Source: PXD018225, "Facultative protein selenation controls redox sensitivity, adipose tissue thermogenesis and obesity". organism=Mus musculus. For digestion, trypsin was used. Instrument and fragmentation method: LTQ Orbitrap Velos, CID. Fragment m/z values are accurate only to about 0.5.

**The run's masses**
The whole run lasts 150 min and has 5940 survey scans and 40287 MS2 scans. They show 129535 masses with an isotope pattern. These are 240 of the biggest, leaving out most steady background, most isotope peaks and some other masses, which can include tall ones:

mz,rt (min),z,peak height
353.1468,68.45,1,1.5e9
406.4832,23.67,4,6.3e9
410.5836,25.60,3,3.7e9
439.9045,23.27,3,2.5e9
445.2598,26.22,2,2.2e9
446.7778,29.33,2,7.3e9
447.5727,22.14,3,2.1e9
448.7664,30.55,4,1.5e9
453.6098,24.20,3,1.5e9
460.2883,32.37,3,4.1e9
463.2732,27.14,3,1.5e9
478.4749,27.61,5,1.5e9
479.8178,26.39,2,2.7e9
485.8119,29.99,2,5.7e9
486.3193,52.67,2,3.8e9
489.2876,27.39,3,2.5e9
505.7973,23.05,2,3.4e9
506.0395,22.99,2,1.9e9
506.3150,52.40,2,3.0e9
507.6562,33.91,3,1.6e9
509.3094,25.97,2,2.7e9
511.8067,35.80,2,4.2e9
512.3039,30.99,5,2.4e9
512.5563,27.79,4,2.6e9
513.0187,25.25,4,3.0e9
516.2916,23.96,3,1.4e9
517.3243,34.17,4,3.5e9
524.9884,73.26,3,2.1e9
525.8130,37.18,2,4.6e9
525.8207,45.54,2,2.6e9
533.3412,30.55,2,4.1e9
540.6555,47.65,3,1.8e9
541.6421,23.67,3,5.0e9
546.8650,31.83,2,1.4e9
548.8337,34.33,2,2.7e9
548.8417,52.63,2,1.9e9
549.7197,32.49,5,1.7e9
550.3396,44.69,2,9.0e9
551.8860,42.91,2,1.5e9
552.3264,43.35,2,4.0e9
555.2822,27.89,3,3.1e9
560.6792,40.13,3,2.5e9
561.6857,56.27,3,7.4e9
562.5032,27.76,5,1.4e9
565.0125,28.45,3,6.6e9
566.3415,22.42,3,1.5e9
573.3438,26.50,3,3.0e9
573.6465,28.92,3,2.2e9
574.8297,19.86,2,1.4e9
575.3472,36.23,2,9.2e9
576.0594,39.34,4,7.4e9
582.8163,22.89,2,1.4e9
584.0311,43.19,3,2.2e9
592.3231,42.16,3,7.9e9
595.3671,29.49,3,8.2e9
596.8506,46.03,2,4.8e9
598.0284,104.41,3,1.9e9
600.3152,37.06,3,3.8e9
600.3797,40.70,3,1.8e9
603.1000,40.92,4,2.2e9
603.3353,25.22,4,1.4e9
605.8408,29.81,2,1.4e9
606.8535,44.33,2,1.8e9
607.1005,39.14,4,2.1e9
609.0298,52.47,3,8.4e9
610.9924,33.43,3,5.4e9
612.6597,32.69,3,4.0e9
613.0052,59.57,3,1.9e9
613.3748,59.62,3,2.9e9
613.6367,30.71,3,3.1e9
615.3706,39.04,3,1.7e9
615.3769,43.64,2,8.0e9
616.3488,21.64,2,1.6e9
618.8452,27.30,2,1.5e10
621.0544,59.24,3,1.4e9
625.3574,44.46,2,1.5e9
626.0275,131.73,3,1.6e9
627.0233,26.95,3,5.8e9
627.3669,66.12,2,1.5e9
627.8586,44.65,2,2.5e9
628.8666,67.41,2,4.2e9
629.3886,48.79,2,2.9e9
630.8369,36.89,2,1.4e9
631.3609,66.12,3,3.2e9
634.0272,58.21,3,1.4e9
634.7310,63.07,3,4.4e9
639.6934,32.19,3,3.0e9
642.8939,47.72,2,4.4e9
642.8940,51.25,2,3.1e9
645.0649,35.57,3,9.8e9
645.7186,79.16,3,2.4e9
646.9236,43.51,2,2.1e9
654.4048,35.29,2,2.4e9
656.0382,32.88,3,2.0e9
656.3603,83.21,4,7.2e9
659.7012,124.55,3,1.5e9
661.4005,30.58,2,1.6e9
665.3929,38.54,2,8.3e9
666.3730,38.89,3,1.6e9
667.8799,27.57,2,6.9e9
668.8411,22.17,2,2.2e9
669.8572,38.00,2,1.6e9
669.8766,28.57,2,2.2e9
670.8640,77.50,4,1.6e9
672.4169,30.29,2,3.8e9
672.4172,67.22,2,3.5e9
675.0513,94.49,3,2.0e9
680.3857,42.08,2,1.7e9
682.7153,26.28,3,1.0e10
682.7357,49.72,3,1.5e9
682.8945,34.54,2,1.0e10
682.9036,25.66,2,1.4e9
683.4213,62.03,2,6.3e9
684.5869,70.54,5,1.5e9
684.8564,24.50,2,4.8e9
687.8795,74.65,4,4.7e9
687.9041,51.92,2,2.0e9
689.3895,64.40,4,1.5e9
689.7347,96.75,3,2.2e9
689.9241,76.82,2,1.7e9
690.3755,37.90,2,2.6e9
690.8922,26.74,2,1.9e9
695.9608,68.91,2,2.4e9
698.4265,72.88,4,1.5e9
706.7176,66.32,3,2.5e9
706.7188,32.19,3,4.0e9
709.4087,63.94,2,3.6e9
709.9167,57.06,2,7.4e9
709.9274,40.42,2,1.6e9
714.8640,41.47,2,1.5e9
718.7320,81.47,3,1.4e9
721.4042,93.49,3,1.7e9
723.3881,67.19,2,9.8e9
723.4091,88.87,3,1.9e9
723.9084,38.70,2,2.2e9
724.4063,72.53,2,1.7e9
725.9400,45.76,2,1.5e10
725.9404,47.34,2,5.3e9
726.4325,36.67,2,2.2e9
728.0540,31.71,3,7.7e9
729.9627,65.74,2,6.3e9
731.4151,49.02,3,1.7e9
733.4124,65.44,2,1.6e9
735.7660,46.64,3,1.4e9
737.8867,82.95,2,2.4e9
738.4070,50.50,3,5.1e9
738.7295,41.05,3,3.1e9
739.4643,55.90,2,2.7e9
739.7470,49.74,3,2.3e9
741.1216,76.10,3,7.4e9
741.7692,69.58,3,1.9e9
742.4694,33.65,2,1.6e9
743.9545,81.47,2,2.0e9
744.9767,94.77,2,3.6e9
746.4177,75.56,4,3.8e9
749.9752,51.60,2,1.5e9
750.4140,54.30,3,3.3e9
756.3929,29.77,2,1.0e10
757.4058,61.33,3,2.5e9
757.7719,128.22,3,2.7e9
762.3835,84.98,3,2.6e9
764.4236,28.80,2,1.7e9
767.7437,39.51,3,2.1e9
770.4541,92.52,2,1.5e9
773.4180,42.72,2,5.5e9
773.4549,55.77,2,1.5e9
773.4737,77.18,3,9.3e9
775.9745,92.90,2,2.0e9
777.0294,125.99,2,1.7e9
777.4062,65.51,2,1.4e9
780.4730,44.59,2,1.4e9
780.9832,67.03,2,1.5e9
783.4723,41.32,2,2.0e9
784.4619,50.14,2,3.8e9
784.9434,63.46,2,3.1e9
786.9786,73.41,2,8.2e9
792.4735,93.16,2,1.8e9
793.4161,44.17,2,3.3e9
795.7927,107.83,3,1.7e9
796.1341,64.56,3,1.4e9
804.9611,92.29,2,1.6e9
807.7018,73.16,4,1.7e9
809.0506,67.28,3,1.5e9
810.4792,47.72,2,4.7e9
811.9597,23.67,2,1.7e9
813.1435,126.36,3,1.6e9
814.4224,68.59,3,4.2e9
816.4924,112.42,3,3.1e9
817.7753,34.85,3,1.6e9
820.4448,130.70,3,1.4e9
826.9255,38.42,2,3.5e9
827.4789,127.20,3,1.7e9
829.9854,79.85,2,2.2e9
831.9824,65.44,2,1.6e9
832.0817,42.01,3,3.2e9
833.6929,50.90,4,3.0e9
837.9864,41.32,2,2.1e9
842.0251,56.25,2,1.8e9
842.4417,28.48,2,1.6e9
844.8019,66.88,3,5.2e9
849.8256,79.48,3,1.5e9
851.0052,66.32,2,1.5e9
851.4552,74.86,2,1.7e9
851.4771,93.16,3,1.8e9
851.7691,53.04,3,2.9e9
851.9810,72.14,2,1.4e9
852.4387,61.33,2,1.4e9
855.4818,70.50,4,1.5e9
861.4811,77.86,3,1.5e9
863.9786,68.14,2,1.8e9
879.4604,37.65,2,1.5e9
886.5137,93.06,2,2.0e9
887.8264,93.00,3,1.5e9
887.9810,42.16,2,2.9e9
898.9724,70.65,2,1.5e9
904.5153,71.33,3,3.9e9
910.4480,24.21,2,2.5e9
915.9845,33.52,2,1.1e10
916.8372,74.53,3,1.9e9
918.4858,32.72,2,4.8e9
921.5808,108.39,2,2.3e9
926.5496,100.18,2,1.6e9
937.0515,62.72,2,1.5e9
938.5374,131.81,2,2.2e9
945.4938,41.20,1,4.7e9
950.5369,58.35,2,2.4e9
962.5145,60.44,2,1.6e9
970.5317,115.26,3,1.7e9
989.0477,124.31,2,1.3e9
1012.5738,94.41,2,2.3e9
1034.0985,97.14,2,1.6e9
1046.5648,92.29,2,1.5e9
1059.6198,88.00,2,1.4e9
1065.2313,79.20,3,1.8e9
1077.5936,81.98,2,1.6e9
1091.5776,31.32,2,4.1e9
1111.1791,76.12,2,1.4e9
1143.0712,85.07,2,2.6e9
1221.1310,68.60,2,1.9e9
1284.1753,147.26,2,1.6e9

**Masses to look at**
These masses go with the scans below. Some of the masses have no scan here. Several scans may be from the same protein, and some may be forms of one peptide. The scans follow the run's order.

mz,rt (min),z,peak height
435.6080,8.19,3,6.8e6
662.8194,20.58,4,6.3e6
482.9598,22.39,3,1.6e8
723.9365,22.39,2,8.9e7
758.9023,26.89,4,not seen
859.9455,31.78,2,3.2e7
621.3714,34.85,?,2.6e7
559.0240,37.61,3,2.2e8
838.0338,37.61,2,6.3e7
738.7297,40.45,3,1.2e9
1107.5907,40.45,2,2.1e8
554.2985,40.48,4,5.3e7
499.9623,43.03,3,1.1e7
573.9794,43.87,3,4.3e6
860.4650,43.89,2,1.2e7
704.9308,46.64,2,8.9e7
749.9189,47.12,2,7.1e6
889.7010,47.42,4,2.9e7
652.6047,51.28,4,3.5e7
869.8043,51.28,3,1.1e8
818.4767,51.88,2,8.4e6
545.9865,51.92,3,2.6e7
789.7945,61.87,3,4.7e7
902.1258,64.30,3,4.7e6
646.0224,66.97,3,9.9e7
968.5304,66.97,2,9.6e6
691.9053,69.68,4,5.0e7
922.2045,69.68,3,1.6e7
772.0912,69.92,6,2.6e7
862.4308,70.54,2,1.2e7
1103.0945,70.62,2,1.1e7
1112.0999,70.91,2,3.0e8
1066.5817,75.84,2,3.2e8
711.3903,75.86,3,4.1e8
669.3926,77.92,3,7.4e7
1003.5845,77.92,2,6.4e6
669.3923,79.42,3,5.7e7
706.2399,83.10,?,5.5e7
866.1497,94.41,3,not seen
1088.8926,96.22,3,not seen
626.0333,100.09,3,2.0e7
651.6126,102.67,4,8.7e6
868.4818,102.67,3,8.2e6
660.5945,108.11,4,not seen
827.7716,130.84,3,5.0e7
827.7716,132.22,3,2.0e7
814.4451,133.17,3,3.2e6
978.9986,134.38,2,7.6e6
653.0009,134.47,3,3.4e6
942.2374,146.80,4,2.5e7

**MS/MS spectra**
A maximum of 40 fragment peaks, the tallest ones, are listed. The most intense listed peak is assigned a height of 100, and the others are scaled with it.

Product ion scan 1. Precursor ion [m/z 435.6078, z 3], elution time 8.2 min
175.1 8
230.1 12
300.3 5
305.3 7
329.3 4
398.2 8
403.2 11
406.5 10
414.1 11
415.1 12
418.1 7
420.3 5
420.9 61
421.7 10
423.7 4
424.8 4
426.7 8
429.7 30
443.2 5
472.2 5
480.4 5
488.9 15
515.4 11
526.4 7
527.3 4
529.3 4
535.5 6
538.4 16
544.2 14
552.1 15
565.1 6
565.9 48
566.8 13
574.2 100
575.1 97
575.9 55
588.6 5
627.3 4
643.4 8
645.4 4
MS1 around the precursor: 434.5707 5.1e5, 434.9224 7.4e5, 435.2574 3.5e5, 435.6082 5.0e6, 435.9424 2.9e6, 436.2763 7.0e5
Leading candidate: [TMT6plex]-VNTTQK[TMT6plex]R
Match probability: 80%
Protein: Large ribosomal subunit protein uL4 (Rpl4, Q9D8E6), if the peptide is right
Assignments:
y(1) 175.1
y(6)^2+ 488.9
b(1) 329.3
b(2) 443.2
b(3) 544.2
b(4) 645.4
b(6)^2+ 565.9
y(2)-17 515.4
y(3)-17 643.4
b(3)-18 526.4
b(4)-18 627.3
precursor-18^3+ 429.7

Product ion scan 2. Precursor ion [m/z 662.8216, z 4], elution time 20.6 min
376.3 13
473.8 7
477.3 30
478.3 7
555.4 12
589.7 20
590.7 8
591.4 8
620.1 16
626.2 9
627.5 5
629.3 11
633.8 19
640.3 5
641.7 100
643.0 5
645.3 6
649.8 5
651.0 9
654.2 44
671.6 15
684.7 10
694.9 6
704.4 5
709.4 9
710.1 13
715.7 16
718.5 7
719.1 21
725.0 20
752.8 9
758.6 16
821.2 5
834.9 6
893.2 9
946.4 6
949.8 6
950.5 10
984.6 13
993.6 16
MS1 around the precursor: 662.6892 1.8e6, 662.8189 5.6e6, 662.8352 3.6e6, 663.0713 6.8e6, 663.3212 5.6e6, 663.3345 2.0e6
Leading candidate: [TMT6plex]-DSHWEENRNENSGNSWTK[TMT6plex]
Match probability: 90%
Protein: MKIAA3013 protein (Scaf11, Q6ZPE9)
Assignments:
y(1) 376.3
y(2) 477.3
b(11)^2+ 821.2
b(13)^2+ 893.2
b(14)^2+ 949.8
b(15)^2+ 993.6
b(16)^3+ 725.0
b(17)^3+ 758.6
y(3)-18 645.3
b(15)-18^2+ 984.6
y(9)^2+ or y(14)-18^3+ 626.2
y(2) 13C 478.3

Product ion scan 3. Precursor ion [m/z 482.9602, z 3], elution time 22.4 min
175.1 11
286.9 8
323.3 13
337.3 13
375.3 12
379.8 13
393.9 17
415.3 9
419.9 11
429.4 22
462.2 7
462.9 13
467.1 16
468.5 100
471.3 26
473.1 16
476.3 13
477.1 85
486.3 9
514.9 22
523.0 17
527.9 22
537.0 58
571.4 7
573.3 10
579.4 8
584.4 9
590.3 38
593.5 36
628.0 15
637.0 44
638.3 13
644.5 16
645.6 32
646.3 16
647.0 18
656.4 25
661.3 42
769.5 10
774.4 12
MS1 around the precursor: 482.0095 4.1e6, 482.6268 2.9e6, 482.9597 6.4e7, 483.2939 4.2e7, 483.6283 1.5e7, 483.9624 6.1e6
Leading candidate: [TMT6plex]-RVSTLANTLSR
Match probability: 99%
Protein: Perilipin-1 (Plin1, Q8CGN5)
Assignments:
y(1) 175.1
y(3) 375.3
y(4) 476.3
y(5) 590.3
y(6) 661.3
y(7) 774.4
b(4)^2+ 337.3
b(5)^2+ 393.9
b(7)^2+ 486.3
b(8)^2+ 537.0
b(9)^2+ 593.5
b(10)^2+ 637.0
b(4)-17 656.4
b(8)-18^2+ 527.9
b(9)-18^2+ 584.4
b(10)-18^2+ 628.0
b(3)^2+ or y(5)-18^2+ 286.9
b(6)^2+ or y(8)-18^2+ 429.4
precursor-18^3+ 477.1

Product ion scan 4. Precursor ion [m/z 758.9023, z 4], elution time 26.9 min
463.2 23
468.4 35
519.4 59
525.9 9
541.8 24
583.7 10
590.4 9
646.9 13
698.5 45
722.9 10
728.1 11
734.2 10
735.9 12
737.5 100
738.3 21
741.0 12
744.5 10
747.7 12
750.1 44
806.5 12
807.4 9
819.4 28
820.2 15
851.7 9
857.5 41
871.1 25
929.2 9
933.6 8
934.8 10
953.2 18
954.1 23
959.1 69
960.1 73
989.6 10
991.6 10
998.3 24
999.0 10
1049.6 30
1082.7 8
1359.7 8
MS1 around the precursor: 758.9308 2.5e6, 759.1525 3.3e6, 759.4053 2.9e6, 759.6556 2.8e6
Leading candidate: [TMT6plex]-K[TMT6plex]TSFDENDSEELEDK[TMT6plex]DSK[TMT6plex]
Match probability: 99%
Protein: Eukaryotic translation initiation factor 5B (Eif5b, Q05D44)
Assignments:
y(2) 463.2
y(4)^2+ 468.4
y(5)^2+ 525.9
y(6)^2+ 590.4
y(7)^2+ 646.9
y(13)^2+ 998.3
b(5)^2+ 519.4
b(6)^2+ 583.7
b(8)^2+ 698.5
b(10)^2+ 806.5
b(11)^2+ 871.1
b(14)^2+ 1049.6
b(16)^3+ 857.5
y(13)-18^2+ 989.6
y(10)^2+ or b(15)^3+ 819.4

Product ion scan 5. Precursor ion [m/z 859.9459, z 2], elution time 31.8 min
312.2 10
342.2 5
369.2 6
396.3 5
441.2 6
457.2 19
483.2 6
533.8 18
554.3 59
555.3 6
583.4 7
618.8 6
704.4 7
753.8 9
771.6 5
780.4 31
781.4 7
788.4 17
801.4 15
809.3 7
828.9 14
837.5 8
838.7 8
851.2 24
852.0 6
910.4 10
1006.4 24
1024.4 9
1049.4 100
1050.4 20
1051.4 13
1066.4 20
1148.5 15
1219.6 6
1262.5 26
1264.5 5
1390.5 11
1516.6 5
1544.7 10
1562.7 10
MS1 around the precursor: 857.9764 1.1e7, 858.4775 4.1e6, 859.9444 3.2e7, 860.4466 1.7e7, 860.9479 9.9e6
Leading candidate: [Acetyl]-AVVGNAVPC[Nethylmaleimide]GARPGGAR
Match probability: 99%
Protein: Endoplasmic reticulum transmembrane helix translocase (Atp13a1, Q9EPE9)
Assignments:
y(5) 457.2
y(10) 1066.4
y(10)^2+ 533.8
y(11)^2+ 583.4
y(12)^2+ 618.8
y(14)^2+ 704.4
y(15)^2+ 753.8
b(3) 312.2
b(4) 369.2
b(5) 483.2
b(6) 554.3
b(12) 1262.5
b(16) 1544.7
y(4)-18 342.2
y(10)-17 1049.4
y(11)-17 1148.5
y(12)-17 1219.6
y(14)-17 1390.5
precursor-18^2+ 851.2
b(6) 13C 555.3
y(10)-17 13C 1050.4

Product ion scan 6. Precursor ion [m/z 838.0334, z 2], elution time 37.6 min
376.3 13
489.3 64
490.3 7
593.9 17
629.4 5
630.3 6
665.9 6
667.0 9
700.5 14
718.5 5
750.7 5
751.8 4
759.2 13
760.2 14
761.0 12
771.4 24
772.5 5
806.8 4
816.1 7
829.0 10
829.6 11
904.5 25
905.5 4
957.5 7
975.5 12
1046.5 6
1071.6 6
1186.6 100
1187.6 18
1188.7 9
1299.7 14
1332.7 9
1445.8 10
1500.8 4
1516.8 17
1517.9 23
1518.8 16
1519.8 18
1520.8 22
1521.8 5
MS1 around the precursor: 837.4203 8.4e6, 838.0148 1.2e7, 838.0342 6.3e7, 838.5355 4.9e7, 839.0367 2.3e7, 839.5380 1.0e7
Leading candidate: [TMT6plex]-LK[TMT6plex]AWNDIK[TMT6plex]
Match probability: 99%
Protein: Large ribosomal subunit protein uL4 (Rpl4, Q9D8E6)
Assignments:
y(1) 376.3
y(2) 489.3
y(4) 718.5
y(5) 904.5
y(6) 975.5
y(7) 1332.7
y(7)^2+ 667.0
b(2) 700.5
b(3) 771.4
b(5) 1071.6
b(6) 1186.6
b(6)^2+ 593.9
b(7) 1299.7
precursor-18^2+ 829.0
y(2) 13C 490.3
b(3) 13C 772.5
y(5) 13C 905.5
b(6) 13C 1187.6

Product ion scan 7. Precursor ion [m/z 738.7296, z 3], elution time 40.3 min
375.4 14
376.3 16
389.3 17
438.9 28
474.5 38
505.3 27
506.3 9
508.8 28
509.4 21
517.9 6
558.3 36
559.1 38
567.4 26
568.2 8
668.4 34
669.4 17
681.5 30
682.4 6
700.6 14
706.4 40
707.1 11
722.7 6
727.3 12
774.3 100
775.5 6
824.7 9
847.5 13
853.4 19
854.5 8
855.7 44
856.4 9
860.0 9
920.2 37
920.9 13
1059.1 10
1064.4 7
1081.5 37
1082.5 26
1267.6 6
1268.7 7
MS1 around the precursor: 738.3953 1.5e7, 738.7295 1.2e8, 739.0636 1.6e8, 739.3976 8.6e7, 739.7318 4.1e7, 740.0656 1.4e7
Leading candidate: [TMT6plex]-EAHPLVASVC[Nethylmaleimide]NAYEK[TMT6plex]
Match probability: 99%
Protein: Perilipin-1 (Plin1, Q8CGN5)
Assignments:
y(1) 376.3
y(2) 505.3
y(3) 668.4
y(5) 853.4
y(6) 1081.5
y(8) 1267.6
y(12)^2+ 824.7
b(5)^2+ 389.3
b(6)^2+ 438.9
b(7)^2+ 474.5
b(8)^2+ 517.9
b(10)^2+ 681.5
b(12)^2+ 774.3
b(13)^2+ 855.7
b(14)^2+ 920.2
y(6)-17 1064.4
b(8)-18^2+ 508.8
b(9)-18^2+ 558.3
b(3) or b(9)^2+ 567.4
y(2) 13C 506.3
y(3) 13C 669.4
y(5) 13C 854.5
y(6) 13C 1082.5

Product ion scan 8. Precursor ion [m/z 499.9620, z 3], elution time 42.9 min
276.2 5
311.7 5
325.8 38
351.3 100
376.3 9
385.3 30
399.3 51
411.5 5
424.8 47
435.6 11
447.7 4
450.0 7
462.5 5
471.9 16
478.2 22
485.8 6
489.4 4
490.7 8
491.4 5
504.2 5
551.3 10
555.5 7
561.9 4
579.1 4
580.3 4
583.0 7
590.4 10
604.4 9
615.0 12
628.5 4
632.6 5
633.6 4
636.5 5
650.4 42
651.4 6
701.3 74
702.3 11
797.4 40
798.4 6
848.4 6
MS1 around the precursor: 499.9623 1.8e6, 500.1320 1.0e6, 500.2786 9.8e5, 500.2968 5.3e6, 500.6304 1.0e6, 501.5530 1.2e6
Leading candidate: [TMT6plex]-HIAVFPC[Nethylmaleimide]K[TMT6plex]
Match probability: 99%
Protein: Eukaryotic translation initiation factor 5B (Eif5b, Q05D44)
Assignments:
y(1) 376.3
y(2) 604.4
y(3) 701.3
y(3)^2+ 351.3
y(4) 848.4
y(4)^2+ 424.8
b(3) 551.3
b(3)^2+ 276.2
b(4) 650.4
b(4)^2+ 325.8
b(5) 797.4
b(5)^2+ 399.3
b(6)^2+ 447.7
b(7)^2+ 561.9
b(4) 13C 651.4
y(3) 13C 702.3
b(5) 13C 798.4

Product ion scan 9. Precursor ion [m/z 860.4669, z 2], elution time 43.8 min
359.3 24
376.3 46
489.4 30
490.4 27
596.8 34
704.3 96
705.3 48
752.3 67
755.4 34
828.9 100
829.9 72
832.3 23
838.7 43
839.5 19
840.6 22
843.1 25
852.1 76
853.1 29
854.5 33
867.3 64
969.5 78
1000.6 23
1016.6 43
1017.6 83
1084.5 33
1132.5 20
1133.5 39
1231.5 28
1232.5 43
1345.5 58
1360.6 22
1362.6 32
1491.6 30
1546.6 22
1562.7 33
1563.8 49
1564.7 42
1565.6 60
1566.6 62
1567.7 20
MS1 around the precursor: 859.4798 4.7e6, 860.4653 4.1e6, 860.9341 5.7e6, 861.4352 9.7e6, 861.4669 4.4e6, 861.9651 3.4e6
Leading candidate: [TMT6plex]-MC[Nethylmaleimide]DQTAQVLK[TMT6plex]
Match probability: 99%
Protein: E3 ubiquitin-protein ligase RNF213 (Rnf213, E9Q555)
Assignments:
y(1) 376.3
y(2) 489.4
y(7) 1016.6
b(3) 704.3
b(4) 832.3
b(7) 1132.5
b(8) 1231.5
y(1)-17 359.3
b(3) 13C 705.3

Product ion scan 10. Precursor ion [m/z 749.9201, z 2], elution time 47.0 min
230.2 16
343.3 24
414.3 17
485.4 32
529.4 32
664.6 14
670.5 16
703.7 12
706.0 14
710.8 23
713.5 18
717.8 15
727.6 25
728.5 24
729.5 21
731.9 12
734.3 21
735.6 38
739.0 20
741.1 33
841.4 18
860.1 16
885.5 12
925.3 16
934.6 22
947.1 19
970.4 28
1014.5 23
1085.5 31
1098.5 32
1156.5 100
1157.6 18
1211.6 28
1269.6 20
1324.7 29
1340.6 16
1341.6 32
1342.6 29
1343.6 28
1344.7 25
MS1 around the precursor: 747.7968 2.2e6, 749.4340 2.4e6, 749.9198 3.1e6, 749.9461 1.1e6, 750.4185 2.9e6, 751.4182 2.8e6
Leading candidate: [TMT6plex]-IAAC[Nethylmaleimide]QEQILR
Match probability: 99%
Protein: Programmed cell death protein 2-like (Pdcd2l, Q8C5N5)
Assignments:
y(4) 529.4
y(7) 1014.5
y(8) 1085.5
y(9) 1156.5
b(1) 343.3
b(2) 414.3
b(3) 485.4
b(4) 713.5
b(5) 841.4
b(6) 970.4
b(7) 1098.5
b(8) 1211.6
b(9) 1324.7
precursor-18^2+ 741.1
y(9) 13C 1157.6

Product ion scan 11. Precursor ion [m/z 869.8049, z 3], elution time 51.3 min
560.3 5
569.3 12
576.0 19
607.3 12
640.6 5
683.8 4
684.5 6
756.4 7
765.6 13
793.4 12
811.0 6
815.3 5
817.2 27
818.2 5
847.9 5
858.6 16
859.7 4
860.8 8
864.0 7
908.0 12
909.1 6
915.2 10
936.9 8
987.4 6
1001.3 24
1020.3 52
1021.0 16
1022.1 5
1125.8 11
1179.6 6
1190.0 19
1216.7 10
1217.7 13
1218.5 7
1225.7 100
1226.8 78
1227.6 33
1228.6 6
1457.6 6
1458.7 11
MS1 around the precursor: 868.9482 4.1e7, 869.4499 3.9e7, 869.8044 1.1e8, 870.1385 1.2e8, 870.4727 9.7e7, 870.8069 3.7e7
Leading candidate: [Acetyl]-AC[Nethylmaleimide]ARPLISVYSEK[TMT6plex]GESSGK[TMT6plex]
Match probability: 99%
Protein: Large ribosomal subunit protein uL4 (Rpl4, Q9D8E6)
Assignments:
y(4) 607.3
y(6) 793.4
y(7)^2+ 576.0
y(8)^2+ 640.6
y(9)^2+ 683.8
y(10)^2+ 765.6
y(11)^2+ 815.3
y(12)^2+ 858.6
y(13)^2+ 915.2
y(15)^2+ 1020.3
b(4) 569.3
b(12) 1457.6
b(13)^2+ 908.0
b(14)^2+ 936.9
b(15)^2+ 1001.3
precursor-18^3+ 864.0

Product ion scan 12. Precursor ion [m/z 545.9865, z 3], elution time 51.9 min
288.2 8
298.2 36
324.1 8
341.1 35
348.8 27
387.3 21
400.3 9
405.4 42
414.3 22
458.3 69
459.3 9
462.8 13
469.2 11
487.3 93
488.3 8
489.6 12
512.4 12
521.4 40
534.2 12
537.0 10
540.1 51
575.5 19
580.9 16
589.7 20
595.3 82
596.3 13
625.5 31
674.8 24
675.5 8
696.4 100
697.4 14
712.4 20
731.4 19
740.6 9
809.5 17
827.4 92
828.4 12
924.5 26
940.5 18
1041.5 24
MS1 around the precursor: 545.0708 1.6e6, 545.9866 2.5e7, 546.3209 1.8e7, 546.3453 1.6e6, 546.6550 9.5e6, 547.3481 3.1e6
Leading candidate: [TMT6plex]-GLSPQDITHAVLR
Match probability: 99%
Protein: E3 ubiquitin-protein ligase RNF213 (Rnf213, E9Q555)
Assignments:
y(2) 288.2
y(3) 387.3
y(4) 458.3
y(5) 595.3
y(5)^2+ 298.2
y(6) 696.4
y(6)^2+ 348.8
y(7) 809.5
y(7)^2+ 405.4
y(8) 924.5
y(8)^2+ 462.8
y(10)^2+ 575.5
y(12)^2+ 675.5
b(2) 400.3
b(3) 487.3
b(5) 712.4
b(6) 827.4
b(6)^2+ 414.3
b(7) 940.5
b(8) 1041.5
b(8)^2+ 521.4
b(9)^2+ 589.7
b(10)^2+ 625.5
b(11)^2+ 674.8
b(12)^2+ 731.4
b(3)-18 469.2
b(8)-18^2+ 512.4
b(9)-18^2+ 580.9
precursor-18^3+ 540.1
b(3) 13C 488.3
y(5) 13C 596.3
y(6) 13C 697.4
b(6) 13C 828.4

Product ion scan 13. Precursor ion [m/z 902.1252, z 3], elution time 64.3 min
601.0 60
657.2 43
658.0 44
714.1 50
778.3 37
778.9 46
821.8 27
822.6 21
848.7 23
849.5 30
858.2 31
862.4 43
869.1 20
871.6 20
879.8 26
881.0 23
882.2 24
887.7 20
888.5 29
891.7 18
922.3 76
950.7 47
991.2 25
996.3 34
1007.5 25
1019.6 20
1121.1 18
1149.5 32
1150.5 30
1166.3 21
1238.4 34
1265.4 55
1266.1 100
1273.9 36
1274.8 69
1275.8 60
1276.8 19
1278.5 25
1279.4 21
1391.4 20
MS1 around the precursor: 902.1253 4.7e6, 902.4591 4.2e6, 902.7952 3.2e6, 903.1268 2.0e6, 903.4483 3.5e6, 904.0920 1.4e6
Leading candidate: [TMT6plex]-GSPNEK[TMT6plex]ELIESAEGIC[Nethylmaleimide]SSDR
Match probability: 99%
Protein: E3 ubiquitin-protein ligase RNF213 (Rnf213, E9Q555)
Assignments:
y(7) 862.4
y(8) 991.2
y(10) 1149.5
y(11) 1278.5
y(12) 1391.4
y(15)^2+ 996.3
y(18)^2+ 1166.3
b(7)^2+ 601.0
b(8)^2+ 657.2
b(10)^2+ 778.3
b(11)^2+ 821.8
b(13)^2+ 922.3
b(14)^2+ 950.7
b(15)^2+ 1007.5
b(16)^2+ 1121.1
b(19)^2+ 1265.4
b(12)-18^2+ 848.7
b(9)^2+ or b(5) 714.1
y(11) 13C 1279.4

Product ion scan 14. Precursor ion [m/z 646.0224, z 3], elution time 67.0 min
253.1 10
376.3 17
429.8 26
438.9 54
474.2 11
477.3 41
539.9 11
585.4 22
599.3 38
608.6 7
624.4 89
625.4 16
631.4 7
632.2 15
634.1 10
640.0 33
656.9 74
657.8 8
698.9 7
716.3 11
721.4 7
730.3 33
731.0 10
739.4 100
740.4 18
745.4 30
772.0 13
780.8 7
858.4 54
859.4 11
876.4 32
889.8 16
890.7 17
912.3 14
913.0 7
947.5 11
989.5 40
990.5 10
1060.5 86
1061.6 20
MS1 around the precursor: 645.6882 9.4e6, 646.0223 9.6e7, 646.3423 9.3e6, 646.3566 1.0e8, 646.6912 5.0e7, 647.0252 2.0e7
Leading candidate: [TMT6plex]-MQE[Methyl]LLMAHDFTK[TMT6plex]
Match probability: 85%
Protein: EH domain-containing protein 2 (Ehd2, Q8BH64)
Assignments:
y(1) 376.3
y(2) 477.3
y(3) 624.4
y(4) 739.4
y(5) 876.4
y(5)^2+ 438.9
y(6) 947.5
y(6)^2+ 474.2
y(7)^2+ 539.9
b(3) 632.2
b(4) 745.4
b(5) 858.4
b(6) 989.5
b(7) 1060.5
b(8)^2+ 599.3
b(9)^2+ 656.9
b(10)^2+ 730.3
b(11)^2+ 780.8
b(11)-18^2+ 772.0
precursor-18^3+ 640.0
y(3) 13C 625.4
y(4) 13C 740.4
b(6) 13C 990.5
b(7) 13C 1061.6

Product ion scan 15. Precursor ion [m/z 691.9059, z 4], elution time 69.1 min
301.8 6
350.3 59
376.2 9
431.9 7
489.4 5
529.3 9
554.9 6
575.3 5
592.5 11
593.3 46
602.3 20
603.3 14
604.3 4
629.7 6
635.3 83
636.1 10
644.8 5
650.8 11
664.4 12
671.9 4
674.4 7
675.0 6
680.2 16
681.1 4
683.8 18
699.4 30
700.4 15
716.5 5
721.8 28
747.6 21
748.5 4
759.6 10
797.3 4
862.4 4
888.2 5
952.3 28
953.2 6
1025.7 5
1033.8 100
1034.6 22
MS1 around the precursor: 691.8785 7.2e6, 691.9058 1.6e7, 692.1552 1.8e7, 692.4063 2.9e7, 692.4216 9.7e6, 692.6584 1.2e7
Leading candidate: [TMT6plex]-GLDHLEEK[TMT6plex]IPALQYPPEK[TMT6plex]
Match probability: 90%
Protein: Perilipin-1 (Plin1, Q8CGN5)
Assignments:
y(1) 376.2
y(3) 602.3
y(3)^2+ 301.8
y(4) 699.4
y(4)^2+ 350.3
y(5) 862.4
y(5)^2+ 431.9
b(9)^2+ 747.6
b(12)^2+ 888.2
b(12)^3+ 592.5
b(13)^2+ 952.3
b(13)^3+ 635.3
b(14)^2+ 1033.8
b(15)^3+ 721.8
y(4) 13C 700.4

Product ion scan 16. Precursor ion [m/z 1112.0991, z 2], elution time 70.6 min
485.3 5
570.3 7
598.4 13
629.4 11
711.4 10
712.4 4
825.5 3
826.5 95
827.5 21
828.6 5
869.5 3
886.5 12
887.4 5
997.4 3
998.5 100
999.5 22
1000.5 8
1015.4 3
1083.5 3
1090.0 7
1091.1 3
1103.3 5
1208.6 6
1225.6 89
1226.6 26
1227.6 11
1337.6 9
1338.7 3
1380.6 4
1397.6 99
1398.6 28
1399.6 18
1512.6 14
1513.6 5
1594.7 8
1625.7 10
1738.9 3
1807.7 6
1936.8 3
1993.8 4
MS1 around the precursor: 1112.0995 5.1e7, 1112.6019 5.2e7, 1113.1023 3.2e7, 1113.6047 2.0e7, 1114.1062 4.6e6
Leading candidate: [TMT6plex]-GPTLLDGDLPEQENVLQR
Match probability: 95%
Protein: Perilipin-1 (Plin1, Q8CGN5)
Assignments:
y(5) 629.4
y(7) 886.5
y(8) 1015.4
y(10) 1225.6
y(12) 1397.6
y(13) 1512.6
y(14) 1625.7
y(15) 1738.9
y(17) 1936.8
b(3) 485.3
b(4) 598.4
b(5) 711.4
b(6) 826.5
b(8) 998.5
b(11) 1337.6
b(13) 1594.7
b(15) 1807.7
y(7)-17 869.5
y(8)-18 997.4
y(12)-17 1380.6
a(4) 570.3
a(9) 1083.5
precursor-18^2+ 1103.3
b(5) 13C 712.4
b(6) 13C 827.5
y(7) 13C 887.4
b(8) 13C 999.5
y(10) 13C 1226.6
b(11) 13C 1338.7
y(12) 13C 1398.6
y(13) 13C 1513.6

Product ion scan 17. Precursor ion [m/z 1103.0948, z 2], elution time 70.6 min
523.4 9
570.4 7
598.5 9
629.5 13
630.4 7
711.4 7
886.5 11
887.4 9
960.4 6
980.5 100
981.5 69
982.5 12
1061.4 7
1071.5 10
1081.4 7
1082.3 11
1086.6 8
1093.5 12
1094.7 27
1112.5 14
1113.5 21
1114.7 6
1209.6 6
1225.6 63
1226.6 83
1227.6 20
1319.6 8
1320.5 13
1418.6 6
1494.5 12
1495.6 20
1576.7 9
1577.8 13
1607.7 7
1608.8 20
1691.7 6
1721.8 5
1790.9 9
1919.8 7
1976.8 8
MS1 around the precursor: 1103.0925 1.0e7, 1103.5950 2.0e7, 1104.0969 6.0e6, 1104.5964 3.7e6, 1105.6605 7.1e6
Leading candidate: [TMT6plex]-GPTLLDGD[Dehydrated]LPEQENVLQR
Match probability: 20%
Other candidates: [TMT6plex]-GPTLLD[Dehydrated]GDLPEQENVLQR - 20%
Protein: Perilipin-1 (Plin1, Q8CGN5), if the peptide is right
Assignments (first sequence):
y(5) 629.5
y(7) 886.5
y(9) 1112.5
y(10) 1225.6
y(13) 1494.5
y(14) 1607.7
y(17)^2+ 960.4
b(4) 598.5
b(5) 711.4
b(8) 980.5
b(9) 1093.5
b(11) 1319.6
b(13) 1576.7
a(4) 570.4
b(8) 13C 981.5

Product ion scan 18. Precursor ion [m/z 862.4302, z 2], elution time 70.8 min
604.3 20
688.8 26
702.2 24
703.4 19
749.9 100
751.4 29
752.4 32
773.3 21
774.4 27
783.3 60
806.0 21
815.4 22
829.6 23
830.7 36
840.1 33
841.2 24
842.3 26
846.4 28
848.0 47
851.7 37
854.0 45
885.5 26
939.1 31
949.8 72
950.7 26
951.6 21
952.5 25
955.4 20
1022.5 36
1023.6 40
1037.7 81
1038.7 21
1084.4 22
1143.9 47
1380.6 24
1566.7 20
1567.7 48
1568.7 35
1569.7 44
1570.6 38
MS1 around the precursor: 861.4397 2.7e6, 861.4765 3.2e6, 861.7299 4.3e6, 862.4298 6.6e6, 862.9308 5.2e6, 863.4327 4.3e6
Leading candidate: [TMT6plex]-DC[Nethylmaleimide]EASIFC[Nethylmaleimide]K[TMT6plex]
Match probability: 90%
Protein: E3 ubiquitin-protein ligase RNF213 (Rnf213, E9Q555)
Assignments:
y(2) 604.3
y(3) 751.4
y(6) 1022.5
b(3) 702.2
b(4) 773.3
y(4)-18 846.4
b(5)-18 842.3
b(6)-18 955.4

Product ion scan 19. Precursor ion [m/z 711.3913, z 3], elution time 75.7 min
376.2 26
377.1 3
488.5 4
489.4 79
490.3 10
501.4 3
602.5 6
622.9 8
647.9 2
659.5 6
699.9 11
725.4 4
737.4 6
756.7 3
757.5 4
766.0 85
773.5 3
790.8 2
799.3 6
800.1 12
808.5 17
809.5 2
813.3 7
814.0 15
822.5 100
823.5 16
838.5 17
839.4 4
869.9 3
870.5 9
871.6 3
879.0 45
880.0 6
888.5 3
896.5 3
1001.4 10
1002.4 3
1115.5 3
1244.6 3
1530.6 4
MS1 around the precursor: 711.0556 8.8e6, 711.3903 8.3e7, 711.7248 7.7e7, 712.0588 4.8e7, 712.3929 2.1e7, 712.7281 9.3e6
Leading candidate: [TMT6plex]-GPC[Nethylmaleimide]IIYNEDNGIIK[TMT6plex]
Match probability: 99%
Protein: Large ribosomal subunit protein uL4 (Rpl4, Q9D8E6)
Assignments:
y(1) 376.2
y(2) 489.4
y(3) 602.5
y(4) 659.5
y(5) 773.5
y(6) 888.5
y(9)^2+ 647.9
b(4) 725.4
b(5) 838.5
b(6) 1001.4
b(7) 1115.5
b(8) 1244.6
b(8)^2+ 622.9
b(10)^2+ 737.4
b(11) 1530.6
b(11)^2+ 766.0
b(12)^2+ 822.5
b(13)^2+ 879.0
y(6)-18 870.5
b(12)-18^2+ 813.3
b(13)-18^2+ 869.9
y(1) 13C 377.1
y(2) 13C 490.3
b(5) 13C 839.4
b(6) 13C 1002.4

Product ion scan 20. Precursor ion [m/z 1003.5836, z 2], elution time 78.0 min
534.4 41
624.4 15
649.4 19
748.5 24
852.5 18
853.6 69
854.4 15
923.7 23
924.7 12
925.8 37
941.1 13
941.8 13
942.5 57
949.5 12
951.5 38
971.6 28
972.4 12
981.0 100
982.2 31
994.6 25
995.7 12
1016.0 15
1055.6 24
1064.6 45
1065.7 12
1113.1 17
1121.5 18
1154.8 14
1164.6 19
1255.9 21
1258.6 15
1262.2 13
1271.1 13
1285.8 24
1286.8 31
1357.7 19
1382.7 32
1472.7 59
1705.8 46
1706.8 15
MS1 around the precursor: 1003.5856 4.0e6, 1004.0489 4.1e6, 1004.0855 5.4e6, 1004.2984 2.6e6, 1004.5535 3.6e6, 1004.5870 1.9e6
Leading candidate: [TMT6plex]-APIIC[Nethylmaleimide]VLGHVDTGK[TMT6plex]
Match probability: 99%
Protein: Eukaryotic translation initiation factor 5B (Eif5b, Q05D44)
Assignments:
y(3) 534.4
y(4) 649.4
y(7) 942.5
y(8) 1055.6
y(9) 1154.8
y(10) 1382.7
y(13) 1705.8
y(13)^2+ 853.6
b(4) 624.4
b(5) 852.5
b(6) 951.5
b(7) 1064.6
b(9) 1258.6
b(10) 1357.7
b(11) 1472.7
y(5) or y(11)^2+ 748.5
precursor-18^2+ 994.6
b(7) 13C 1065.7
y(13) 13C 1706.8

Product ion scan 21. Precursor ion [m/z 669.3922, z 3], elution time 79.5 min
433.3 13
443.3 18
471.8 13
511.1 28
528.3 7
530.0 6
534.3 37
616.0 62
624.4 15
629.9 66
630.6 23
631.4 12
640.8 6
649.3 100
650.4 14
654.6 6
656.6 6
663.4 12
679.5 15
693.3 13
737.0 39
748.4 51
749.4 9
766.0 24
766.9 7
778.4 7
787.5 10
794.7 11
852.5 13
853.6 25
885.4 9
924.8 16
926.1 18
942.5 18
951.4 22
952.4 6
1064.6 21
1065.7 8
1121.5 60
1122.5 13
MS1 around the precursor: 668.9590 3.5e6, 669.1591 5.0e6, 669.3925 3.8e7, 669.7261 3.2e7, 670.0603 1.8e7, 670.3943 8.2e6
Same neutral mass as scan 20, at another charge, but 2 min later. Recurring here: that scan's b(4), b(5), b(6), b(7), y(3), y(4), y(7) and y(13)^2+.
Leading candidate: [TMT6plex]-APIIC[Nethylmaleimide]VLGHVDTGK[TMT6plex]
Match probability: 99%
Protein: Eukaryotic translation initiation factor 5B (Eif5b, Q05D44)
Assignments:
y(2) 433.3
y(3) 534.3
y(4) 649.3
y(6) 885.4
y(6)^2+ 443.3
y(7) 942.5
y(7)^2+ 471.8
y(8)^2+ 528.3
y(13)^2+ 853.6
b(4) 624.4
b(5) 852.5
b(6) 951.4
b(7) 1064.6
b(8) 1121.5
b(9)^2+ 629.9
b(10)^2+ 679.5
b(11)^2+ 737.0
b(12)^2+ 787.5
b(12)-18^2+ 778.4
y(5) or y(11)^2+ 748.4
precursor-18^3+ 663.4
y(4) 13C 650.4
b(6) 13C 952.4
b(7) 13C 1065.7
b(8) 13C 1122.5

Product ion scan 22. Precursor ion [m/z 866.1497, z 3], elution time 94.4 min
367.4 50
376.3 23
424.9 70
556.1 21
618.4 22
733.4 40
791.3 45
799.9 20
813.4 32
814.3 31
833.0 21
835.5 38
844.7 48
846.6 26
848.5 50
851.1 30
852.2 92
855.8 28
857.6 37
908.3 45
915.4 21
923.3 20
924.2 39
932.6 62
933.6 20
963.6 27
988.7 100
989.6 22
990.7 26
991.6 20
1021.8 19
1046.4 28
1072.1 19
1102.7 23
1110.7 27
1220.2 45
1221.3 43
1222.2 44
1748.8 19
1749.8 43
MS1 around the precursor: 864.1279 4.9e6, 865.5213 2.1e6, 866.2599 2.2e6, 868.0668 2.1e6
Leading candidate: [TMT6plex]-GMSIDQALAQLEFN[Deamidated]DK[TMT6plex]K[TMT6plex]
Match probability: 99%
Protein: Large ribosomal subunit protein uL22m (Mrpl22, Q8BU88)
Assignments:
y(1) 376.3
y(3) 848.5
y(3)^2+ 424.9
y(4) 963.6
y(5) 1110.7
y(10)^2+ 833.0
y(14)^2+ 1046.4
b(4) 618.4
b(14) 1748.8
b(7)-17 915.4
y(2)^2+ or b(5)^2+ 367.4
y(5)^2+ or y(10)^3+ 556.1
y(2) or b(5) 733.4
b(15)-18^2+ or y(12)-18^2+ 923.3

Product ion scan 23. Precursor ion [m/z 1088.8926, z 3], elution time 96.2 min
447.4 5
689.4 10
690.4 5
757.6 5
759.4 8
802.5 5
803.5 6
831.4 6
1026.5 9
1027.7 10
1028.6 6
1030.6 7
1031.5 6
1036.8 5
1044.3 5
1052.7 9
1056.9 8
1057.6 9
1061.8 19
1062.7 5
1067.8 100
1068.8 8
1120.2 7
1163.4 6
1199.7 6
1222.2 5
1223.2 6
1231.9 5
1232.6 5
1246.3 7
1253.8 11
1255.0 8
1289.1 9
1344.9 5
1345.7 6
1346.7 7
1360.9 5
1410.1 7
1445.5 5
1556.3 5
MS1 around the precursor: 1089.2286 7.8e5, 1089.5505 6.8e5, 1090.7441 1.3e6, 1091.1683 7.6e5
Leading candidate: [TMT6plex]-LSDVDRDGM[Oxidation]LDDEEFALASHLIEAK[TMT6plex] isolated at M+1
Match probability: 25%
Other candidates: [TMT6plex]-LSDVDR[Deamidated]DGM[Oxidation]LDDEEFALASHLIEAK[TMT6plex] - 10%
Protein: EH domain-containing protein 2 (Ehd2, Q8BH64), if the peptide is right
Assignments (first sequence):
y(2) 447.4
y(4) 689.4
y(5) 802.5
y(7) 1026.5
b(5) 759.4
b(7) 1030.6
b(16)^2+ 1027.7
b(19)^2+ 1163.4
b(20)^2+ 1231.9
b(22)^2+ 1344.9
y(4) 13C 690.4
b(7) 13C 1031.5

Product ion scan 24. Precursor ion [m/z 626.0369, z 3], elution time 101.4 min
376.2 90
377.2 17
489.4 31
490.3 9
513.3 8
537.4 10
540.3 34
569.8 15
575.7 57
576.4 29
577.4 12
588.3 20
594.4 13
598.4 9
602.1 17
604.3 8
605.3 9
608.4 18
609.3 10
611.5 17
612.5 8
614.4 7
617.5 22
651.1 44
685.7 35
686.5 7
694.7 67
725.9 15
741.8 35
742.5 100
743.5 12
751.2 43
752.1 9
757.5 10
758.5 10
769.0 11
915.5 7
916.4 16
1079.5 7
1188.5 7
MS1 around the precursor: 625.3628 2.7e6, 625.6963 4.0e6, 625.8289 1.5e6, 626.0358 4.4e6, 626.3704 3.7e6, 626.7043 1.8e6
Leading candidate: [TMT6plex]-IMVALGEEDLSIK[TMT6plex]
Match probability: 90%
Protein: [Pyruvate dehydrogenase (acetyl-transferring)] kinase isozyme 2, mitochondrial (Pdk2, Q9JK42)
Assignments:
y(1) 376.2
y(2) 489.4
y(3) 576.4
b(5) 757.5
b(9)^2+ 594.4
b(10)^2+ 651.1
b(11)^2+ 694.7
b(12)^2+ 751.2
y(12)-18^2+ 758.5
b(11)-18^2+ 685.7
b(12)-18^2+ 741.8
y(1) 13C 377.2
y(2) 13C 490.3
y(3) 13C 577.4

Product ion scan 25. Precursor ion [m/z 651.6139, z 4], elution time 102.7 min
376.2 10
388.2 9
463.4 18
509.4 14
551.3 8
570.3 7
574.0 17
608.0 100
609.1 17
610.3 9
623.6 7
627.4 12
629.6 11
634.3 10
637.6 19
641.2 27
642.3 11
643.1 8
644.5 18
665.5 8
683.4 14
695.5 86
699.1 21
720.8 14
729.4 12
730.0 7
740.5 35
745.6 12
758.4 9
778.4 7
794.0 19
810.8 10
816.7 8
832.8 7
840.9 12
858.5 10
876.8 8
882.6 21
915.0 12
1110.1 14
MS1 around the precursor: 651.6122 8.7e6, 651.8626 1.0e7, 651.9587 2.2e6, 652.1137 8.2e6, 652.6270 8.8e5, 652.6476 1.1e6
Leading candidate: [TMT6plex]-RLFELEEQDLFRDIQGLPR
Match probability: 99%
Protein: EH domain-containing protein 2 (Ehd2, Q8BH64)
Assignments:
y(5) 570.3
y(6) 683.4
y(9)^2+ 551.3
y(10)^2+ 608.0
y(12)^2+ 729.4
y(13)^2+ 794.0
y(14)^2+ 858.5
y(15)^2+ 915.0
b(4)^2+ 388.2
b(6)^2+ 509.4
b(7)^2+ 574.0
b(9)^2+ 695.5
b(13)^3+ 641.2
b(17)^3+ 778.4
b(18)^3+ 810.8
b(4)-17 758.4
b(11)-18^2+ 816.7
y(11)^2+ or y(6)-18 665.5
b(16)^3+ or y(18)^3+ 740.5

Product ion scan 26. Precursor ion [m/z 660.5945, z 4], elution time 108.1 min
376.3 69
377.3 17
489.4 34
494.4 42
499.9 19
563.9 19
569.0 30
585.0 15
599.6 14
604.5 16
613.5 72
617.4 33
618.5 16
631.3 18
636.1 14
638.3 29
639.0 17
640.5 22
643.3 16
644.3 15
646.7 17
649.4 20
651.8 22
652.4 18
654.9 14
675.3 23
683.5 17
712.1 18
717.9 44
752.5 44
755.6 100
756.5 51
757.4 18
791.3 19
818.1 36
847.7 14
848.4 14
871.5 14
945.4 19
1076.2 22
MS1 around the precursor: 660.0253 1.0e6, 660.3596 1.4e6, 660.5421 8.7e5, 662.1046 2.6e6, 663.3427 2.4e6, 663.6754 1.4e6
Leading candidate: [TMT6plex]-ELGYVTLMC[Nethylmaleimide]GDGTNDVGALK[TMT6plex]
Match probability: 90%
Protein: Endoplasmic reticulum transmembrane helix translocase (Atp13a1, Q9EPE9)
Assignments:
y(1) 376.3
y(2) 489.4
y(4) 617.4
y(7) 945.4
y(11)^2+ 638.3
y(12)^2+ 752.5
y(13)^2+ 818.1
b(5) 791.3
b(18)^2+ or y(18)-17^2+ 1076.2
y(1) 13C 377.3
y(4) 13C 618.5

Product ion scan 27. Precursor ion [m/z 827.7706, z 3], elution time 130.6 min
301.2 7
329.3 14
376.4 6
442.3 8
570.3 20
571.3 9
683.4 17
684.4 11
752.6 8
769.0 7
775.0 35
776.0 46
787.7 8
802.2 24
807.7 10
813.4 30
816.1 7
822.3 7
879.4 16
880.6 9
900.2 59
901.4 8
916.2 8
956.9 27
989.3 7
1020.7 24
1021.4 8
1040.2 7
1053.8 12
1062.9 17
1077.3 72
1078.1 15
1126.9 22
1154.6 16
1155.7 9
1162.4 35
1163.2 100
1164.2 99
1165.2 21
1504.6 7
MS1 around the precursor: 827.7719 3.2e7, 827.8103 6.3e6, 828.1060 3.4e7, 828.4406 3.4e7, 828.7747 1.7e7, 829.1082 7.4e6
Leading candidate: [TMT6plex]-VLQLPVVSGTC[Nethylmaleimide]EC[Nethylmaleimide]FQK[TMT6plex] plus a sodium ion in place of a proton (+21.982 Da), site not determined
Match probability: 40%
Protein: Perilipin-1 (Plin1, Q8CGN5), if the peptide is right
Assignments:
y(1) 376.4
y(4) 879.4
y(9)^2+ 752.6
y(12)^2+ 900.2
y(13)^2+ 956.9
y(14)^2+ 1020.7
y(15)^2+ 1077.3
b(1) 329.3
b(2) 442.3
b(3) 570.3
b(4) 683.4
b(13)^2+ 916.2
b(14)^2+ 989.3
b(15)^2+ 1053.8
a(1) 301.2
b(12)^2+ or y(10)^2+ 802.2
b(3) 13C 571.3
y(4) 13C 880.6

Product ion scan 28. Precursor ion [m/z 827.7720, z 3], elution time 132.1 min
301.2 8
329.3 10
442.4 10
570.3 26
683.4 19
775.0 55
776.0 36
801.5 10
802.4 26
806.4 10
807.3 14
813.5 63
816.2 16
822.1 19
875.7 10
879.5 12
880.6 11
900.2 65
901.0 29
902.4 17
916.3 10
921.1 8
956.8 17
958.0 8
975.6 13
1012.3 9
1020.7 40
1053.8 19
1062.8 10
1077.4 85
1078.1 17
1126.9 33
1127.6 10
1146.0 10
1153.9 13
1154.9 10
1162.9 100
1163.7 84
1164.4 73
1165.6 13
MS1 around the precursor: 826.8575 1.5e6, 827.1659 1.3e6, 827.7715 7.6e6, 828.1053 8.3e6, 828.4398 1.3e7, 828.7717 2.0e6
Leading candidate: [TMT6plex]-VLQLPVVSGTC[Nethylmaleimide]EC[Nethylmaleimide]FQK[TMT6plex] + a sodium ion in place of a proton (+21.982 Da) (site open)
Match probability: 40%
Protein: Perilipin-1 (Plin1, Q8CGN5), if the peptide is right
Assignments:
y(12)^2+ 900.2
y(13)^2+ 956.8
y(14)^2+ 1020.7
y(15)^2+ 1077.4
b(1) 329.3
b(2) 442.4
b(3) 570.3
b(4) 683.4
b(13)^2+ 916.3
b(15)^2+ 1053.8
a(1) 301.2
b(6) or y(4) 879.5

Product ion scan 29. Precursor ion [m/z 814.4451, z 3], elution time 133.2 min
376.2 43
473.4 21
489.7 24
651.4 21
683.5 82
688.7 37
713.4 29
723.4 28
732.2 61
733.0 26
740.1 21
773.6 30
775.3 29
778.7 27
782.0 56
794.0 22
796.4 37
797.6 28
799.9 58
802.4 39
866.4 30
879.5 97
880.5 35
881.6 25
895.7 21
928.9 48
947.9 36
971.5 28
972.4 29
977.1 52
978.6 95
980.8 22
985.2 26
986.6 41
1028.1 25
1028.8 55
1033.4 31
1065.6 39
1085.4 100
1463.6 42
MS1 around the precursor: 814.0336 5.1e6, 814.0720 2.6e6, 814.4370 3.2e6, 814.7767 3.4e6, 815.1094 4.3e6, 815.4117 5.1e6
Leading candidate: [TMT6plex]-VLQLPVVSGTC[Nethylmaleimide]E[Dehydrated]C[Nethylmaleimide]FQK[TMT6plex]
Match probability: 25%
Other candidates: [TMT6plex]-VLQLPVVSGT[Dehydrated]C[Nethylmaleimide]EC[Nethylmaleimide]FQK[TMT6plex] - 15%
Protein: Perilipin-1 (Plin1, Q8CGN5), if the peptide is right
Assignments (first sequence):
y(1) 376.2
y(3) 651.4
y(8)^2+ 688.7
y(9) 1463.6
y(9)^2+ 732.2
b(4) 683.5
b(7) 978.6
b(8) 1065.6
b(13)^2+ 895.7
b(15)^2+ 1033.4
y(5)-18 972.4
y(9)-18^2+ 723.4
y(10)^2+ or b(12)^2+ 782.0
b(6) or y(4) 879.5

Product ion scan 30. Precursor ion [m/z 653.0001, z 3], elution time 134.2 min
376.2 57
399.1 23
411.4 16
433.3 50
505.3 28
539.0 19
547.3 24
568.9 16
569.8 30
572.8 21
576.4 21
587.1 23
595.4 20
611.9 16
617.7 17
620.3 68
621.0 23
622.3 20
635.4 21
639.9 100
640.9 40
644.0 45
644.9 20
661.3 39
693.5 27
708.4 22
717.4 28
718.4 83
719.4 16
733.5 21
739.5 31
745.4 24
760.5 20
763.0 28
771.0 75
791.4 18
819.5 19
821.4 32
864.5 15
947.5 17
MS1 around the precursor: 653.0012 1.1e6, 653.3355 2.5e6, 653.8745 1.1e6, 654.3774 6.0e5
Leading candidate: C[Nethylmaleimide]GIPVIIMGETGC[Nethylmaleimide]GK[TMT6plex]
Match probability: 99%
Protein: E3 ubiquitin-protein ligase RNF213 (Rnf213, E9Q555)
Assignments:
y(1) 376.2
y(2) 433.3
y(3) 661.3
y(4) 718.4
y(5) 819.5
y(8)^2+ 568.9
b(3) 399.1
b(5) 595.4
b(6) 708.4
b(7) 821.4
b(7)^2+ 411.4
b(9)^2+ 505.3
b(10)^2+ 569.8
b(11)^2+ 620.3
b(13)^2+ 763.0
b(14)^2+ 791.4
b(12)-18^2+ 639.9
y(4) 13C 719.4

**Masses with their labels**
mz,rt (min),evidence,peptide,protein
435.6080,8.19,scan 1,[TMT6plex]-VNTTQK[TMT6plex]R (uncertain),"Rpl4, if the peptide is right"
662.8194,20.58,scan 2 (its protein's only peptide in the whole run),[TMT6plex]-DSHWEENRNENSGNSWTK[TMT6plex],Scaf11 (rests on one peptide)
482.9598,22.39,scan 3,[TMT6plex]-RVSTLANTLSR,Plin1
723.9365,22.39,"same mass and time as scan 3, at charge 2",[TMT6plex]-RVSTLANTLSR,Plin1
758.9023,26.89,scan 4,[TMT6plex]-K[TMT6plex]TSFDENDSEELEDK[TMT6plex]DSK[TMT6plex],Eif5b
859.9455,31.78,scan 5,[Acetyl]-AVVGNAVPC[Nethylmaleimide]GARPGGAR,Atp13a1
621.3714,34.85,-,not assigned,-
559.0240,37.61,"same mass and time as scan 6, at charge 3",[TMT6plex]-LK[TMT6plex]AWNDIK[TMT6plex],Rpl4
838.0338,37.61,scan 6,[TMT6plex]-LK[TMT6plex]AWNDIK[TMT6plex],Rpl4
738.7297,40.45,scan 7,[TMT6plex]-EAHPLVASVC[Nethylmaleimide]NAYEK[TMT6plex],Plin1
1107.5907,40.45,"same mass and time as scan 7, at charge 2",[TMT6plex]-EAHPLVASVC[Nethylmaleimide]NAYEK[TMT6plex],Plin1
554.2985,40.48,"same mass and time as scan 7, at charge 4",[TMT6plex]-EAHPLVASVC[Nethylmaleimide]NAYEK[TMT6plex],Plin1
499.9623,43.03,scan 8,[TMT6plex]-HIAVFPC[Nethylmaleimide]K[TMT6plex],Eif5b
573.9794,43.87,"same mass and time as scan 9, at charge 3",[TMT6plex]-MC[Nethylmaleimide]DQTAQVLK[TMT6plex],Rnf213
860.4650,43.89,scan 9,[TMT6plex]-MC[Nethylmaleimide]DQTAQVLK[TMT6plex],Rnf213
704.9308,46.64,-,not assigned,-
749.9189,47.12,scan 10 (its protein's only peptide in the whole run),[TMT6plex]-IAAC[Nethylmaleimide]QEQILR,Pdcd2l (rests on one peptide)
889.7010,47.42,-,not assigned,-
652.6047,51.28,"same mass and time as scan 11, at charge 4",[Acetyl]-AC[Nethylmaleimide]ARPLISVYSEK[TMT6plex]GESSGK[TMT6plex],Rpl4
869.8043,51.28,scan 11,[Acetyl]-AC[Nethylmaleimide]ARPLISVYSEK[TMT6plex]GESSGK[TMT6plex],Rpl4
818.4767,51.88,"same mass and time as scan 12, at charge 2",[TMT6plex]-GLSPQDITHAVLR,Rnf213
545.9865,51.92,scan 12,[TMT6plex]-GLSPQDITHAVLR,Rnf213
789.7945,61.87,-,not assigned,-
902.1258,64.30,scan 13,[TMT6plex]-GSPNEK[TMT6plex]ELIESAEGIC[Nethylmaleimide]SSDR,Rnf213
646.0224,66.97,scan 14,[TMT6plex]-MQE[Methyl]LLMAHDFTK[TMT6plex],Ehd2
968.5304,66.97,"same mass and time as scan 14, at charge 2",[TMT6plex]-MQE[Methyl]LLMAHDFTK[TMT6plex],Ehd2
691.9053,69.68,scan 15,[TMT6plex]-GLDHLEEK[TMT6plex]IPALQYPPEK[TMT6plex],Plin1
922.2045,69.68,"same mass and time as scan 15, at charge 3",[TMT6plex]-GLDHLEEK[TMT6plex]IPALQYPPEK[TMT6plex],Plin1
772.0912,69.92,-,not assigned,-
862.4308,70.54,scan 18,[TMT6plex]-DC[Nethylmaleimide]EASIFC[Nethylmaleimide]K[TMT6plex],Rnf213
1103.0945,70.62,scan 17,[TMT6plex]-GPTLLDGD[Dehydrated]LPEQENVLQR (only a guess),"Plin1, if the peptide is right"
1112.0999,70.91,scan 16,[TMT6plex]-GPTLLDGDLPEQENVLQR,Plin1
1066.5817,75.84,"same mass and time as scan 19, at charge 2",[TMT6plex]-GPC[Nethylmaleimide]IIYNEDNGIIK[TMT6plex],Rpl4
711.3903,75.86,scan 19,[TMT6plex]-GPC[Nethylmaleimide]IIYNEDNGIIK[TMT6plex],Rpl4
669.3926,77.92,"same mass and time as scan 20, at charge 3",[TMT6plex]-APIIC[Nethylmaleimide]VLGHVDTGK[TMT6plex],Eif5b
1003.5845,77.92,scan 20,[TMT6plex]-APIIC[Nethylmaleimide]VLGHVDTGK[TMT6plex],Eif5b
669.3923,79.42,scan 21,[TMT6plex]-APIIC[Nethylmaleimide]VLGHVDTGK[TMT6plex],Eif5b
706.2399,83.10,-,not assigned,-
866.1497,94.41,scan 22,[TMT6plex]-GMSIDQALAQLEFN[Deamidated]DK[TMT6plex]K[TMT6plex],Mrpl22
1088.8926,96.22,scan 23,[TMT6plex]-LSDVDRDGM[Oxidation]LDDEEFALASHLIEAK[TMT6plex] isolated at M+1 (only a guess),"Ehd2, if the peptide is right"
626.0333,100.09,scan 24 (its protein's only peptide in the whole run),[TMT6plex]-IMVALGEEDLSIK[TMT6plex],Pdk2 (rests on one peptide)
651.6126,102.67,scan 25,[TMT6plex]-RLFELEEQDLFRDIQGLPR,Ehd2
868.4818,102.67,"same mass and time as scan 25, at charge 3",[TMT6plex]-RLFELEEQDLFRDIQGLPR,Ehd2
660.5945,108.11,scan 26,[TMT6plex]-ELGYVTLMC[Nethylmaleimide]GDGTNDVGALK[TMT6plex],Atp13a1
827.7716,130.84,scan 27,[TMT6plex]-VLQLPVVSGTC[Nethylmaleimide]EC[Nethylmaleimide]FQK[TMT6plex] with a sodium ion in place of a proton (+21.982 Da) (unlocalised) (only a guess),"Plin1, if the peptide is right"
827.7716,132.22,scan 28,[TMT6plex]-VLQLPVVSGTC[Nethylmaleimide]EC[Nethylmaleimide]FQK[TMT6plex] with a sodium ion in place of a proton (+21.982 Da); the site is not settled (only a guess),"Plin1, if the peptide is right"
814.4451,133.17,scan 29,[TMT6plex]-VLQLPVVSGTC[Nethylmaleimide]E[Dehydrated]C[Nethylmaleimide]FQK[TMT6plex] (only a guess),"Plin1, if the peptide is right"
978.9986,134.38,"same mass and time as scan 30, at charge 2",C[Nethylmaleimide]GIPVIIMGETGC[Nethylmaleimide]GK[TMT6plex],Rnf213
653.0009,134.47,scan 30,C[Nethylmaleimide]GIPVIIMGETGC[Nethylmaleimide]GK[TMT6plex],Rnf213
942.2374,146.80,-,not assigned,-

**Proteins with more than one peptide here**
- Scans 3, 7, 15 and 16: 4 peptides of Perilipin-1 (Plin1, Q8CGN5). These scans cover residues 6-23, 46-60, 94-111 and 220-230 of its 517 residues. Scans 17, 27, 28 and 29 may belong here too.
- Scans 4, 8, 20 and 21: 3 peptides of Eukaryotic translation initiation factor 5B (Eif5b, Q05D44). These scans cover residues 106-123, 627-640 and 1082-1089 of its 1216 residues.
- Scans 5 and 26: 2 peptides of Endoplasmic reticulum transmembrane helix translocase (Atp13a1, Q9EPE9). These scans cover residues 2-18 and 851-870 of its 1200 residues.
- Scans 6, 11 and 19: 3 peptides of Large ribosomal subunit protein uL4 (Rpl4, Q9D8E6). These scans cover residues 2-20, 174-181 and 206-219 of its 419 residues. Scan 1 may belong here too.
- Scans 9, 12, 13, 18 and 30: 5 peptides of E3 ubiquitin-protein ligase RNF213 (Rnf213, E9Q555). These scans cover residues 2189-2197, 2373-2387, 2864-2883, 2934-2946 and 4999-5008 of its 5148 residues.
- Scans 14 and 25: 2 peptides of EH domain-containing protein 2 (Ehd2, Q8BH64). These scans cover residues 269-287 and 359-370 of its 543 residues. Scan 23 may belong here too.